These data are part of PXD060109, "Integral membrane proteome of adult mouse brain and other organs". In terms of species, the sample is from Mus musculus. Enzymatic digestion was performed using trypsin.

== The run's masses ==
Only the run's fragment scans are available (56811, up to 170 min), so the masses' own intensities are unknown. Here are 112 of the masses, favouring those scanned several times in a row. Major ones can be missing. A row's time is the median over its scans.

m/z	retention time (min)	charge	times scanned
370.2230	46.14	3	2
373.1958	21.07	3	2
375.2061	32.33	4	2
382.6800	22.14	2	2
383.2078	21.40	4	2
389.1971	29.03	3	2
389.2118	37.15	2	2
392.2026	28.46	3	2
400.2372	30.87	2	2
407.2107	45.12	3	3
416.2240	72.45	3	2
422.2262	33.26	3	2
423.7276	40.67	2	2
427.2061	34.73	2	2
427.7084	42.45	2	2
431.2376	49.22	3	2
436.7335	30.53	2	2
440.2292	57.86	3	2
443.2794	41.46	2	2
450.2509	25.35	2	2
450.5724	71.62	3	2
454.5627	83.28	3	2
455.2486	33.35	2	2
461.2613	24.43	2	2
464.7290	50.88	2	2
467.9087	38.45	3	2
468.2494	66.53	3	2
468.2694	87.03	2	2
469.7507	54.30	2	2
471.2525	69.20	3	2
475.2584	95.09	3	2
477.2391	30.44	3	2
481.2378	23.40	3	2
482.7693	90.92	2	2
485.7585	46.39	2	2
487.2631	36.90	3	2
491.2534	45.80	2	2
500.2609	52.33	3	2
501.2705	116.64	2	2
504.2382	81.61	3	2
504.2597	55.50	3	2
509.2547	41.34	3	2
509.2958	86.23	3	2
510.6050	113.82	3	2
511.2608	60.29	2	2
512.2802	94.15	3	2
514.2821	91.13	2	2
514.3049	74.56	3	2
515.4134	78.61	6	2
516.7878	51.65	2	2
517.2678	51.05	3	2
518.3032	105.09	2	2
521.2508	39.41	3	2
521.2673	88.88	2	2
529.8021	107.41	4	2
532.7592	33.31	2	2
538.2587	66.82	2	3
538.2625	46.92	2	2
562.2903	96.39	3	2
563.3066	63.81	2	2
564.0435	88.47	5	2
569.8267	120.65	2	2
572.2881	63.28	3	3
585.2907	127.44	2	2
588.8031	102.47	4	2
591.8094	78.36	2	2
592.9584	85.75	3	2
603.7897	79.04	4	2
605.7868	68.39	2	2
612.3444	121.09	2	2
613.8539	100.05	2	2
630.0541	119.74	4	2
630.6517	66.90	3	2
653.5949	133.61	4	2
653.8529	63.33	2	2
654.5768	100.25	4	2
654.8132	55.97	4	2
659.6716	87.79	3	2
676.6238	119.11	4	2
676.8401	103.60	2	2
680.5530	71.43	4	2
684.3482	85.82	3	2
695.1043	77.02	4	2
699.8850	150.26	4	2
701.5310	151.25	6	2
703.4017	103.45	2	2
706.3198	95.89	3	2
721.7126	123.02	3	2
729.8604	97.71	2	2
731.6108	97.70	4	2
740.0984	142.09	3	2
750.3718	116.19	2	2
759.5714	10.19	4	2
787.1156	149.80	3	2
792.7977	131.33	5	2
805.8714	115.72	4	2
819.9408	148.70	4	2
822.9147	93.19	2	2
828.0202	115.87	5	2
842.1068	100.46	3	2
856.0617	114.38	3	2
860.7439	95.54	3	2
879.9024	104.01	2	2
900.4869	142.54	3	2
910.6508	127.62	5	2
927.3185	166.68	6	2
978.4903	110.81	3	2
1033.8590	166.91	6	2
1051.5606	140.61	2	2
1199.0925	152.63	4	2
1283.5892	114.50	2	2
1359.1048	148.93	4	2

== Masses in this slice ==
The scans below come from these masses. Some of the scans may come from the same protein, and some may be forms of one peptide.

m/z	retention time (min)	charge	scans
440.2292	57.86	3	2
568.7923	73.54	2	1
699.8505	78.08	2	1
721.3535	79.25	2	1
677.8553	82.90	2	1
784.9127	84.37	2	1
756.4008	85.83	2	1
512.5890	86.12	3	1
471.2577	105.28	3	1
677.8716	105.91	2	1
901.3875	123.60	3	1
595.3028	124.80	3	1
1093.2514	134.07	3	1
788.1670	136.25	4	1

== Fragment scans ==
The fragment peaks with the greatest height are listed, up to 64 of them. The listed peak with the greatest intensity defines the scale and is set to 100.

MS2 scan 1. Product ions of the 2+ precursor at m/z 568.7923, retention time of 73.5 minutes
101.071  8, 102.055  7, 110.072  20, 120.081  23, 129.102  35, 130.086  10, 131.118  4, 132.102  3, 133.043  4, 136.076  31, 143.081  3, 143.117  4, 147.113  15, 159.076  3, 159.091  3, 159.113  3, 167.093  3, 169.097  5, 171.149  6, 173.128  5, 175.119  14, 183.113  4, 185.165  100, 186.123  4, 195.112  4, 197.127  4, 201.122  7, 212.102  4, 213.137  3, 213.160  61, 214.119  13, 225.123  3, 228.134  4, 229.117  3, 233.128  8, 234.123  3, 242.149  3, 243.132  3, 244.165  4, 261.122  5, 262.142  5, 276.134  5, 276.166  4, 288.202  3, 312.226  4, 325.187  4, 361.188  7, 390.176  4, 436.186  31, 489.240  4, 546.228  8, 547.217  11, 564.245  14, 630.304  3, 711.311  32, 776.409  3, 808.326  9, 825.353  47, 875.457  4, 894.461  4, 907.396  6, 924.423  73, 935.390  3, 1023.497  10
Call: LVVNFQC(pam)DK (fairly high)
Identified fragments: 147.113: y1+, 262.142: y2+, 436.186: y3+, 564.245: y4+, 711.311: y5+, 825.353: y6+, 924.423: y7+, 1023.497: y8+, 213.160: b2+, 312.226: b3+, 129.102: y1-H2O+, 130.086: y1-NH3+, 546.228: y4-H2O+, 547.217: y4-NH3+, 808.326: y6-NH3+, 907.396: y7-NH3+, 185.165: a2+, 186.123: internal-VN-CO, 214.119: internal-VN, 276.134: internal-FQ, 361.188: internal-VNF, 390.176: internal-NFQ, 101.071: imm(Q), 120.081: imm(F)

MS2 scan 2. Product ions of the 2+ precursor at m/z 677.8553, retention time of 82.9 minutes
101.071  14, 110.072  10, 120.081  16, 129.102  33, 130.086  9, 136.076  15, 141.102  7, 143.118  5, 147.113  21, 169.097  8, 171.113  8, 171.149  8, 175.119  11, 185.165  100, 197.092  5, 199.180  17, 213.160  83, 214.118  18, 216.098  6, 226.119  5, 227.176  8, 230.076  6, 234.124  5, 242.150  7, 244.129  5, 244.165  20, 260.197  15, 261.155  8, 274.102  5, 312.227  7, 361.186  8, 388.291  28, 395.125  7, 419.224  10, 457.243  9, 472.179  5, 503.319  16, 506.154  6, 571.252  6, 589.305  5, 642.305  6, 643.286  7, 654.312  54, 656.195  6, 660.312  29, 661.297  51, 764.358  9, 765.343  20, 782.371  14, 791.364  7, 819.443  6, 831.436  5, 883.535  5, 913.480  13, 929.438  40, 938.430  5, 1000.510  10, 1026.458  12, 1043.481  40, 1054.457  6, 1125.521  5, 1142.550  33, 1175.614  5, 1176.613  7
Relative to scan 1, this peptide measures about 218.13 Da heavier. Recurring here: scan 1's b2+, b3+ and y1+. Moved by the same mass: scan 1's y3+ to 654.312 (y5+ here), y4+ to 782.371 (y6+ here), y5+ to 929.438 (y7+ here), y6+ to 1043.481 (y8+ here), y7+ to 1142.550 (y9+ here).
Call: LVVNFQC(triox)DKLK (fairly high)
Identified fragments: 147.113: y1+, 260.197: y2+, 388.291: y3+, 503.319: y4+, 654.312: y5+, 782.371: y6+, 929.438: y7+, 1043.481: y8+, 1142.550: y9+, 213.160: b2+, 312.227: b3+, 129.102: y1-H2O+, 130.086: y1-NH3+, 764.358: y6-H2O+, 765.343: y6-NH3+, 1026.458: y8-NH3+, 1125.521: y9-NH3+, 185.165: a2+, 214.118: internal-VN, 244.129: internal-DK, 361.186: internal-VNF, 395.125: internal-C(triox)DK, 101.071: imm(Q), 120.081: imm(F)

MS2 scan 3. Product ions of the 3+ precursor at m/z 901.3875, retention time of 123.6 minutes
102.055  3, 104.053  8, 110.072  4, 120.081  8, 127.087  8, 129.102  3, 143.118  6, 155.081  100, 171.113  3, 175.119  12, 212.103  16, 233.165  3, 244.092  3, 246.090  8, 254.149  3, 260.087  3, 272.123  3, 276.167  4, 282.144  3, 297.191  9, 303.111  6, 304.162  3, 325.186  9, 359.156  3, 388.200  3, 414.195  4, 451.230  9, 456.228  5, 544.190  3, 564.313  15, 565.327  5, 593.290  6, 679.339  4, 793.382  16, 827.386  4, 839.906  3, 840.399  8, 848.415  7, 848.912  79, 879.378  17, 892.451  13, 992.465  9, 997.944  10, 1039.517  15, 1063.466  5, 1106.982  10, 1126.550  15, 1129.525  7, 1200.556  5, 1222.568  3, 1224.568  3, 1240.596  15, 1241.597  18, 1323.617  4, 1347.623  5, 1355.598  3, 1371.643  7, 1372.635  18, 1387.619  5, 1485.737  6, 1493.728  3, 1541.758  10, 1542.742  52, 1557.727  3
Call: VGDSMSMGNDFDVFAHIGNDTSETR (high)
Identified fragments: 175.119: y1+, 276.167: y2+, 593.290: y5+, 879.378: y8+, 992.465: y9+, 1129.525: y10+, 1200.556: y11+, 1347.623: y12+, 997.944: y18++, 1063.466: y19++, 1106.982: y20++, 272.123: b3+, 359.156: b4+, 129.102: a2+, 102.055: imm(E), 104.053: imm(M), 110.072: imm(H), 120.081: imm(F)

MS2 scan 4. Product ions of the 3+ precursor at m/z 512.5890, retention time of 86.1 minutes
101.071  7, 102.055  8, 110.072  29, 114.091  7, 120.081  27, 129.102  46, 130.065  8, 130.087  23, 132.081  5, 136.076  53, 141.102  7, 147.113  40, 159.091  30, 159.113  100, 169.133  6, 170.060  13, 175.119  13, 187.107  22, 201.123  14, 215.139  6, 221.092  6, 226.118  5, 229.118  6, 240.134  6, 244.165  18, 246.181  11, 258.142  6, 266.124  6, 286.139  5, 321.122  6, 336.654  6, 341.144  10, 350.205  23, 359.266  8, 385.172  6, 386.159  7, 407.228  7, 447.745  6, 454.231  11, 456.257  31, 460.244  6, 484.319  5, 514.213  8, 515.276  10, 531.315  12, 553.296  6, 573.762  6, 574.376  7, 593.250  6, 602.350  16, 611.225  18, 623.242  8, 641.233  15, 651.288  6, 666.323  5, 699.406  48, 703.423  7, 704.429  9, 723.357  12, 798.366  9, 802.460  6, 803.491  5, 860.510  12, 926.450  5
Call: SVEVSDPVPAGDLVK + an aluminium ion in place of three protons (+23.958 Da) (site open) (fairly high)
Identified fragments: 147.113: y1+, 246.181: y2+, 359.266: y3+, 531.315: y5+, 602.350: y6+, 699.406: y7+, 350.205: y7++, 187.107: b2+, 641.233: b6+, 129.102: y1-H2O+, 130.087: y1-NH3+, 666.323: y13-H2O++, 159.113: a2+, 226.118: internal-PAG, 286.139: internal-GDL, 341.144: internal-PAGD, 454.231: internal-PAGDL, 553.296: internal-PAGDLV, 102.055: imm(E)

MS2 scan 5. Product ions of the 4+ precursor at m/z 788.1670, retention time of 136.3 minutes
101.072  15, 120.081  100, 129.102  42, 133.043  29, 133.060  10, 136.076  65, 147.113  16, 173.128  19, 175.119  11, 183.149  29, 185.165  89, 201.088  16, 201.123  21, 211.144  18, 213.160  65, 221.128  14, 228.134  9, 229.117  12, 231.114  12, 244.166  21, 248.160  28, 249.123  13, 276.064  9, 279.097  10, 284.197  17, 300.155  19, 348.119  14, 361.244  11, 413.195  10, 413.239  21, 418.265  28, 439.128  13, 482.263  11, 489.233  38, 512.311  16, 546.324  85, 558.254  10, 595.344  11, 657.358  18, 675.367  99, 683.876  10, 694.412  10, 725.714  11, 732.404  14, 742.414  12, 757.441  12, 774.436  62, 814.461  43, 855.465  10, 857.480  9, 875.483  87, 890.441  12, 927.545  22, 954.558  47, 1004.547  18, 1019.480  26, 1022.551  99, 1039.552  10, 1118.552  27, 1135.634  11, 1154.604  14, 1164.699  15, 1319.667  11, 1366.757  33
Call: LVAEVSLKNPLSDPLYDC(cam)IFTVEGAGLTK (high)
Identified fragments: 147.113: y1+, 248.160: y2+, 361.244: y3+, 418.265: y4+, 546.324: y6+, 675.367: y7+, 774.436: y8+, 875.483: y9+, 1022.551: y10+, 1135.634: y11+, 1319.667: y24++, 213.160: b2+, 284.197: b3+, 413.239: b4+, 512.311: b5+, 954.558: b9+, 1164.699: b11+, 1366.757: b13+, 683.876: b13++, 732.404: b14++, 129.102: y1-H2O+, 201.123: y4-NH3++, 657.358: y7-H2O+, 857.480: y9-H2O+, 1004.547: y10-H2O+, 694.412: b7-H2O+, 185.165: a2+, 183.149: internal-PL-CO, 201.088: internal-AE, 211.144: internal-PL, 221.128: internal-FT-CO, 229.117: internal-EV, 231.114: internal-FT-H2O, 249.123: internal-FT, 276.064: internal-DC(cam), 279.097: internal-YD, 300.155: internal-VAE, 439.128: internal-YDC(cam), 489.233: internal-DPLY, 120.081: imm(F), 133.043: imm(C(cam)), 136.076: imm(Y)

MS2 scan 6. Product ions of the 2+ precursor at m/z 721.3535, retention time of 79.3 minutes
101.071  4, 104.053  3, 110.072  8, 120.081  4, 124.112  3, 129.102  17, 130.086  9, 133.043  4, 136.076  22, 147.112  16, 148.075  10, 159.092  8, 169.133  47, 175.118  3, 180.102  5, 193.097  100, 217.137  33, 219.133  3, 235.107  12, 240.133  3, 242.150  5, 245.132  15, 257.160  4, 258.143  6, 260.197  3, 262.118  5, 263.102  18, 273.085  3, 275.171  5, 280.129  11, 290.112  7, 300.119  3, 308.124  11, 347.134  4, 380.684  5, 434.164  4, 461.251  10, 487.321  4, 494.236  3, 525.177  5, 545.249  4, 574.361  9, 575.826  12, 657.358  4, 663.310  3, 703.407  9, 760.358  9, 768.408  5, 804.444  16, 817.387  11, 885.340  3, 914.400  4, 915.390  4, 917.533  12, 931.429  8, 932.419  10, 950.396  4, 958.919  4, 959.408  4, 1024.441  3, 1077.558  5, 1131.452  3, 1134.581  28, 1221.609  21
Call: (cam)-YSGC(cam)LTESNLIK (fairly high)
Identified fragments: 147.112: y1+, 260.197: y2+, 487.321: y4+, 574.361: y5+, 703.407: y6+, 804.444: y7+, 917.533: y8+, 1077.558: y9+, 1134.581: y10+, 1221.609: y11+, 308.124: b2+, 525.177: b4+, 129.102: y1-H2O+, 130.086: y1-NH3+, 290.112: b2-H2O+, 347.134: b3-H2O+, 193.097: a1+, 280.129: a2+, 133.043: imm(C(cam)), 136.076: imm(Y)

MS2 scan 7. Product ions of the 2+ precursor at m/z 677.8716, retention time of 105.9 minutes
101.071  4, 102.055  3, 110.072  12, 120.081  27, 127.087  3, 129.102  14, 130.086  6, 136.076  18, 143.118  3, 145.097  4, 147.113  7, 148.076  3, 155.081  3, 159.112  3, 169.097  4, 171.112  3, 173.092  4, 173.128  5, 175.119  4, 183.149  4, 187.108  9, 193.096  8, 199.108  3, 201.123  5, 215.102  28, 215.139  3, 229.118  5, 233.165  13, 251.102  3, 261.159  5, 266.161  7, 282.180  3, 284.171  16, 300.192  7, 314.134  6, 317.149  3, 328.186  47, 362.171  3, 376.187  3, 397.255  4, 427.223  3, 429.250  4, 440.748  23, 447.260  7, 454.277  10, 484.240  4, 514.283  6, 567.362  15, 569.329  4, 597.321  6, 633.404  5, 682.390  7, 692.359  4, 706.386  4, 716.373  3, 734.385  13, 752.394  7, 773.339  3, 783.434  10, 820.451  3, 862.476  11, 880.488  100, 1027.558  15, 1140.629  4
Call: VDLFPTDIGLHK (high)
Identified fragments: 147.113: y1+, 284.171: y2+, 397.255: y3+, 454.277: y4+, 567.362: y5+, 682.390: y6+, 783.434: y7+, 880.488: y8+, 440.748: y8++, 1027.558: y9+, 514.283: y9++, 215.102: b2+, 328.186: b3+, 129.102: y1-H2O+, 130.086: y1-NH3+, 266.161: y2-H2O+, 862.476: y8-H2O+, 187.108: a2+, 300.192: a3+, 143.118: internal-IG-CO, 171.112: internal-IG, 199.108: internal-PT, 201.123: internal-DL-CO, 229.118: internal-DL, 233.165: internal-LF-CO, 261.159: internal-LF, 314.134: internal-PTD, 376.187: internal-DLF, 484.240: internal-PTDIG, 597.321: internal-PTDIGL, 110.072: imm(H), 120.081: imm(F)

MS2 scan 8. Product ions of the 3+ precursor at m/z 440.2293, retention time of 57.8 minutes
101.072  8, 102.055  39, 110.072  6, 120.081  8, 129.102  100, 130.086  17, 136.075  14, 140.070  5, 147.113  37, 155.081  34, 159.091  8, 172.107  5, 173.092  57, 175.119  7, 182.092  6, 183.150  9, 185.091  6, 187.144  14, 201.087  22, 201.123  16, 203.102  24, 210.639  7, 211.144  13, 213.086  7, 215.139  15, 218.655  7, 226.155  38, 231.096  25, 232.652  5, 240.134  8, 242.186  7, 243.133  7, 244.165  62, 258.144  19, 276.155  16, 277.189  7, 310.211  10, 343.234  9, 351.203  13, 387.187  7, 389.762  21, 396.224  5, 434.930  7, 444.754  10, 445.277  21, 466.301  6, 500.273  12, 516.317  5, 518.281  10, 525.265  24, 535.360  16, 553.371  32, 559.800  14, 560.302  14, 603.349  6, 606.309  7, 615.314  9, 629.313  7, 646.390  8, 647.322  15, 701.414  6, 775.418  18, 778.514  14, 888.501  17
Call: none found

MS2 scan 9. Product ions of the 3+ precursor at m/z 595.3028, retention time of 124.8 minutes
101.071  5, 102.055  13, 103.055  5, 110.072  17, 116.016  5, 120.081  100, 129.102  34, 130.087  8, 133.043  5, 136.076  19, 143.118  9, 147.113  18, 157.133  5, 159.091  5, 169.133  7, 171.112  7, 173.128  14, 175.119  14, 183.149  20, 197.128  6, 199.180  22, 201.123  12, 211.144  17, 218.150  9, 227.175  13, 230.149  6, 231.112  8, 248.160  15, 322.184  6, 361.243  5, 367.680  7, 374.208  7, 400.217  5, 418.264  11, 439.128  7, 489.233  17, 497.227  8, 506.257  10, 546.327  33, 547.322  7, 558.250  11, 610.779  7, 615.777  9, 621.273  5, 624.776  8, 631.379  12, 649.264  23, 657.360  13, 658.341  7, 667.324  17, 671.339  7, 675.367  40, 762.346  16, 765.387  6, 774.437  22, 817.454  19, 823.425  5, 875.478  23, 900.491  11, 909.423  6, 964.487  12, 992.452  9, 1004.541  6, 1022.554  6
Compared with scan 5, the neutral mass is about 1365.75 Da lighter. Recurring here: that scan's y2+, y3+, y4+, y6+, y7+, y8+, y9+ and y10+.
Call: PLYDC(cam)IFTVEGAGLTK (high)
Identified fragments: 147.113: y1+, 248.160: y2+, 361.243: y3+, 418.264: y4+, 546.327: y6+, 675.367: y7+, 774.437: y8+, 875.478: y9+, 1022.554: y10+, 211.144: b2+, 374.208: b3+, 489.233: b4+, 649.264: b5+, 762.346: b6+, 909.423: b7+, 129.102: y1-H2O+, 130.087: y1-NH3+, 230.149: y2-H2O+, 201.123: y4-NH3++, 657.360: y7-H2O+, 658.341: y7-NH3+, 1004.541: y10-H2O+, 992.452: b8-H2O+, 183.149: a2+, 621.273: a5+, 143.118: internal-GL-CO, 171.112: internal-GL, 439.128: internal-YDC(cam), 102.055: imm(E), 120.081: imm(F), 133.043: imm(C(cam)), 136.076: imm(Y)

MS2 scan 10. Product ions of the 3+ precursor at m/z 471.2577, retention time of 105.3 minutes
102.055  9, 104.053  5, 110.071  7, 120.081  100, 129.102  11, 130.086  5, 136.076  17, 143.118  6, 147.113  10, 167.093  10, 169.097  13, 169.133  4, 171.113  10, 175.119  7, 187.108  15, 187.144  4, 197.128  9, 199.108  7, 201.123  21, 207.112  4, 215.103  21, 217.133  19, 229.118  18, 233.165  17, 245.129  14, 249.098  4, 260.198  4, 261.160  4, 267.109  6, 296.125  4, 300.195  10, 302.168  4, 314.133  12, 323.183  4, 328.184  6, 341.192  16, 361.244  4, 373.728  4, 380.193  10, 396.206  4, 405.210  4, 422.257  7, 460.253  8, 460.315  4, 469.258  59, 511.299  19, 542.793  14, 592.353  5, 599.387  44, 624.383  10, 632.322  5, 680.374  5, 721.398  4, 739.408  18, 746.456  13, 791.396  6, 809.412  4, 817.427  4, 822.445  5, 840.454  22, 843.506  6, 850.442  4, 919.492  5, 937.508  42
Relative to scan 7, the neutral mass is about 57.02 Da heavier. Shared peaks include scan 7's b2+, b3+ and y1+. Shifted by that mass: that scan's y2+ to 341.192, y4+ to 511.299, y5+ to 624.383, y6+ to 739.408, y7+ to 840.454.
Call: VDLFPTDIGLH(cam)K (fairly high)
Identified fragments: 147.113: y1+, 341.192: y2+, 511.299: y4+, 624.383: y5+, 739.408: y6+, 840.454: y7+, 937.508: y8+, 469.258: y8++, 542.793: y9++, 215.103: b2+, 328.184: b3+, 129.102: y1-H2O+, 130.086: y1-NH3+, 323.183: y2-H2O+, 721.398: y6-H2O+, 822.445: y7-H2O+, 919.492: y8-H2O+, 460.253: y8-H2O++, 187.108: a2+, 300.195: a3+, 143.118: internal-IG-CO, 171.113: internal-IG, 199.108: internal-PT, 201.123: internal-DL-CO, 217.133: internal-FP-CO, 229.118: internal-DL, 233.165: internal-LF-CO, 245.129: internal-FP, 261.160: internal-LF, 296.125: internal-PTD-H2O, 314.133: internal-PTD, 110.071: imm(H), 120.081: imm(F)

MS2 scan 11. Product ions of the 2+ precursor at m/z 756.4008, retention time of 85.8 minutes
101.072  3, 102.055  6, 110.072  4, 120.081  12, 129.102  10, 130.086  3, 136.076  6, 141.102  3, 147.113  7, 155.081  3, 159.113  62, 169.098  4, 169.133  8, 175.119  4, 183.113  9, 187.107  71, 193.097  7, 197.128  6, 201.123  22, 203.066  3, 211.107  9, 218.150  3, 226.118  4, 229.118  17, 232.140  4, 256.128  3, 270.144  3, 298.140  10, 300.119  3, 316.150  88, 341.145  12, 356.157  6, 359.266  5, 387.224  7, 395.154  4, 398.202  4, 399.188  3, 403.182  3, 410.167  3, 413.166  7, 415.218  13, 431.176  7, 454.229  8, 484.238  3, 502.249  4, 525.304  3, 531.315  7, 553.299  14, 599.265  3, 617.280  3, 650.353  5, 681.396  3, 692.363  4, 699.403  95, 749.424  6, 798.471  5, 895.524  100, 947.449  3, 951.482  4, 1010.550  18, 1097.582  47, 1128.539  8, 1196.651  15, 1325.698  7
Relative to scan 4, the neutral mass is about 23.96 Da lighter. Recurring here: scan 4's b2+, y1+, y3+, y5+ and y7+. Shifted by that mass: scan 4's b6+ to 617.280.
Call: SVEVSDPVPAGDLVK (high)
Identified fragments: 147.113: y1+, 359.266: y3+, 531.315: y5+, 699.403: y7+, 798.471: y8+, 895.524: y9+, 1010.550: y10+, 1097.582: y11+, 1196.651: y12+, 1325.698: y13+, 187.107: b2+, 316.150: b3+, 415.218: b4+, 502.249: b5+, 617.280: b6+, 129.102: y1-H2O+, 130.086: y1-NH3+, 681.396: y7-H2O+, 169.098: b2-H2O+, 298.140: b3-H2O+, 484.238: b5-H2O+, 599.265: b6-H2O+, 159.113: a2+, 387.224: a4+, 169.133: internal-PV-CO, 197.128: internal-PV, 201.123: internal-VE-CO, 203.066: internal-SD, 211.107: internal-VE-H2O, 226.118: internal-PAG, 229.118: internal-VE, 300.119: internal-SDP, 341.145: internal-PAGD, 399.188: internal-VSDP, 431.176: internal-EVSD, 454.229: internal-PAGDL, 553.299: internal-PAGDLV, 102.055: imm(E)

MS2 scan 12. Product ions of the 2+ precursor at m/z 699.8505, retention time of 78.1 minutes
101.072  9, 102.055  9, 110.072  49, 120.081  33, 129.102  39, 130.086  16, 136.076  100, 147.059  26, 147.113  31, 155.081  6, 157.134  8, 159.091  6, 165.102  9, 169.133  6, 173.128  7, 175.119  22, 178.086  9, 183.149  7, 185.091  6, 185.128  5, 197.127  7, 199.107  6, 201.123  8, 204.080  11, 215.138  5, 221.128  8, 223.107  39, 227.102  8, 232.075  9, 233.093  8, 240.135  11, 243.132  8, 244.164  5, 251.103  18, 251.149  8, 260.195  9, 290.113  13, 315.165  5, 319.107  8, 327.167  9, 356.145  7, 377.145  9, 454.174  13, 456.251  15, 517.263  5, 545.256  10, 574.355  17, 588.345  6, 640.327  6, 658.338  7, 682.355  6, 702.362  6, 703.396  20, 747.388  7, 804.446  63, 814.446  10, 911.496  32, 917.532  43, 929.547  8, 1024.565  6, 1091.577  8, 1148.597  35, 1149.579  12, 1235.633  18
Against scan 6, this peptide measures about 43.01 Da lighter. Recurring here: that scan's y1+, y2+, y5+, y6+, y7+ and y8+. Moved by the same mass: scan 6's y10+ to 1091.577 (y9+ here).
Call: YSGC(pam)LTESNLIK (fairly high)
Identified fragments: 147.113: y1+, 260.195: y2+, 574.355: y5+, 703.396: y6+, 804.446: y7+, 917.532: y8+, 1091.577: y9+, 1148.597: y10+, 1235.633: y11+, 251.103: b2+, 129.102: y1-H2O+, 130.086: y1-NH3+, 233.093: b2-H2O+, 290.113: b3-H2O+, 223.107: a2+, 197.127: internal-LT-H2O, 204.080: internal-GC(pam)-CO, 215.138: internal-LT, 232.075: internal-GC(pam), 315.165: internal-SNL, 319.107: internal-SGC(pam), 102.055: imm(E), 136.076: imm(Y)

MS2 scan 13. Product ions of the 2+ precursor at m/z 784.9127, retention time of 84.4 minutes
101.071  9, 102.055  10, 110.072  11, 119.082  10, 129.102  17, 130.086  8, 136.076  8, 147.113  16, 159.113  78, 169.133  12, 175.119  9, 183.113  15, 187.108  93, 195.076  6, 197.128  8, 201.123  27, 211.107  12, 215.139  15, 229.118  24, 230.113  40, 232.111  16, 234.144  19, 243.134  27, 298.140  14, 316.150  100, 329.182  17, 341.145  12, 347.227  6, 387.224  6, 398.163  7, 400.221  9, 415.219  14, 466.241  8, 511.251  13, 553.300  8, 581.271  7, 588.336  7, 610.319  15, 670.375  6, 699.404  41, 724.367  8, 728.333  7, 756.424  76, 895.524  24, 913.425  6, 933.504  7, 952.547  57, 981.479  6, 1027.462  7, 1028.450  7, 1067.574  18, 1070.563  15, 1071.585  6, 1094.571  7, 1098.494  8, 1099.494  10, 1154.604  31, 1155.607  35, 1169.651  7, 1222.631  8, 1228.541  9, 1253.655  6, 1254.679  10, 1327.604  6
Against scan 11, this peptide measures about 57.02 Da heavier. Shared peaks include scan 11's b2+, b3+, b4+ and y1+. Shifted by that mass: scan 11's y5+ to 588.336, y7+ to 756.424, y9+ to 952.547, y10+ to 1067.574, y11+ to 1154.604.
Call: SVEVSDPVPAGD(cam)LVK (medium)
Identified fragments: 147.113: y1+, 588.336: y5+, 756.424: y7+, 952.547: y9+, 1067.574: y10+, 1154.604: y11+, 187.108: b2+, 316.150: b3+, 415.219: b4+, 981.479: b10+, 129.102: y1-H2O+, 130.086: y1-NH3+, 298.140: b3-H2O+, 159.113: a2+, 387.224: a4+, 169.133: internal-PV-CO, 197.128: internal-PV, 201.123: internal-VE-CO, 211.107: internal-VE-H2O, 229.118: internal-VE, 511.251: internal-PAGD(cam)L, 610.319: internal-PAGD(cam)LV, 102.055: imm(E), 1155.607: y11+ iso1

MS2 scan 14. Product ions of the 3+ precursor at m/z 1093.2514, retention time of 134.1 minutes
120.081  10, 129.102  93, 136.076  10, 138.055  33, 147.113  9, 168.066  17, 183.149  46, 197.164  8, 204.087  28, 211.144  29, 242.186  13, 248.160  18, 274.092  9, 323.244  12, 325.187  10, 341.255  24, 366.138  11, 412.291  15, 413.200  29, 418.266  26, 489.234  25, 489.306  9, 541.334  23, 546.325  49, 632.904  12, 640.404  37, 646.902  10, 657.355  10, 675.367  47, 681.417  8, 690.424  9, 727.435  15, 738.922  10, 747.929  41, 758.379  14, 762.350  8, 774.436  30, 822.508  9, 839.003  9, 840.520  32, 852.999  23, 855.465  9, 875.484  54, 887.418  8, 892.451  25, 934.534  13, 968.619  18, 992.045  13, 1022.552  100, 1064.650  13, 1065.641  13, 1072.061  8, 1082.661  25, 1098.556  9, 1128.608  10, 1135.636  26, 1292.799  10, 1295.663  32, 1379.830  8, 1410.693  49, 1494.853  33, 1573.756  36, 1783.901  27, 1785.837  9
Compared with scan 5, the neutral mass is about 128.09 Da heavier. The peaks in common include that scan's y2+, y4+, y6+, y7+, y8+, y9+, y10+ and y11+. Shifted by that mass: scan 5's b2+ to 341.255 (b3+ here), b3+ to 412.291 (b4+ here), b4+ to 541.334 (b5+ here), b5+ to 640.404 (b6+ here), b9+ to 1082.661 (b10+ here).
Call: KLVAEVSLKNPLSDPLYDC(cam)IFTVEGAGLTK (high)
Identified fragments: 147.113: y1+, 248.160: y2+, 418.266: y4+, 489.306: y5+, 546.325: y6+, 675.367: y7+, 774.436: y8+, 875.484: y9+, 1022.552: y10+, 1135.636: y11+, 1295.663: y12+, 1410.693: y13+, 1573.756: y14+, 1783.901: y16+, 892.451: y16++, 1098.556: y20++, 242.186: b2+, 341.255: b3+, 412.291: b4+, 541.334: b5+, 640.404: b6+, 727.435: b7+, 840.520: b8+, 968.619: b9+, 1082.661: b10+, 1292.799: b12+, 646.902: b12++, 1379.830: b13+, 1494.853: b14+, 747.929: b14++, 852.999: b16++, 934.534: b17++, 992.045: b18++, 1072.061: b19++, 1128.608: b20++, 129.102: y1-H2O+, 657.355: y7-H2O+, 323.244: b3-H2O+, 822.508: b8-H2O+, 1064.650: b10-H2O+, 681.417: b13-H2O++, 738.922: b14-H2O++, 183.149: internal-PL-CO, 211.144: internal-PL, 325.187: internal-NPL, 413.200: internal-PLSD, 489.234: internal-DPLY, 762.350: internal-PLYDC(cam)I, 120.081: imm(F), 136.076: imm(Y)

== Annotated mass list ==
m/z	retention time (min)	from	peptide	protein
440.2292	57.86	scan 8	unassigned	-
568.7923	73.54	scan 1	LVVNFQC(pam)DK	Tgm2
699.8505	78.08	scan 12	YSGC(pam)LTESNLIK	Tgm2
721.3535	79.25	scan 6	(cam)-YSGC(cam)LTESNLIK	Tgm2
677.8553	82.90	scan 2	LVVNFQC(triox)DKLK	Tgm2
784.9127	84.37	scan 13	SVEVSDPVPAGD(cam)LVK (uncertain)	Tgm2, if the peptide is right
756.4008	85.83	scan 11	SVEVSDPVPAGDLVK	Tgm2
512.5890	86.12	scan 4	SVEVSDPVPAGDLVK with an aluminium ion in place of three protons (+23.958 Da); the site is not settled	Tgm2
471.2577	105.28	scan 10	VDLFPTDIGLH(cam)K	Tgm2
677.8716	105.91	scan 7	VDLFPTDIGLHK	Tgm2
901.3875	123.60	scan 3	VGDSMSMGNDFDVFAHIGNDTSETR	Tgm2
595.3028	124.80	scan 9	PLYDC(cam)IFTVEGAGLTK	Tgm2
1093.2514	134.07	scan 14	KLVAEVSLKNPLSDPLYDC(cam)IFTVEGAGLTK	Tgm2
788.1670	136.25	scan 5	LVAEVSLKNPLSDPLYDC(cam)IFTVEGAGLTK	Tgm2

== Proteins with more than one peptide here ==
- Scans 1, 2, 3, 4, 5, 6, 7, 9, 10, 11, 12 and 14: 9 peptides of Protein-glutamine gamma-glutamyltransferase 2 (Tgm2, P21981). These scans cover residues 479-503, 550-561, 601-630, 634-648 and 651-673 of its 686 residues. Scan 13 may belong here too.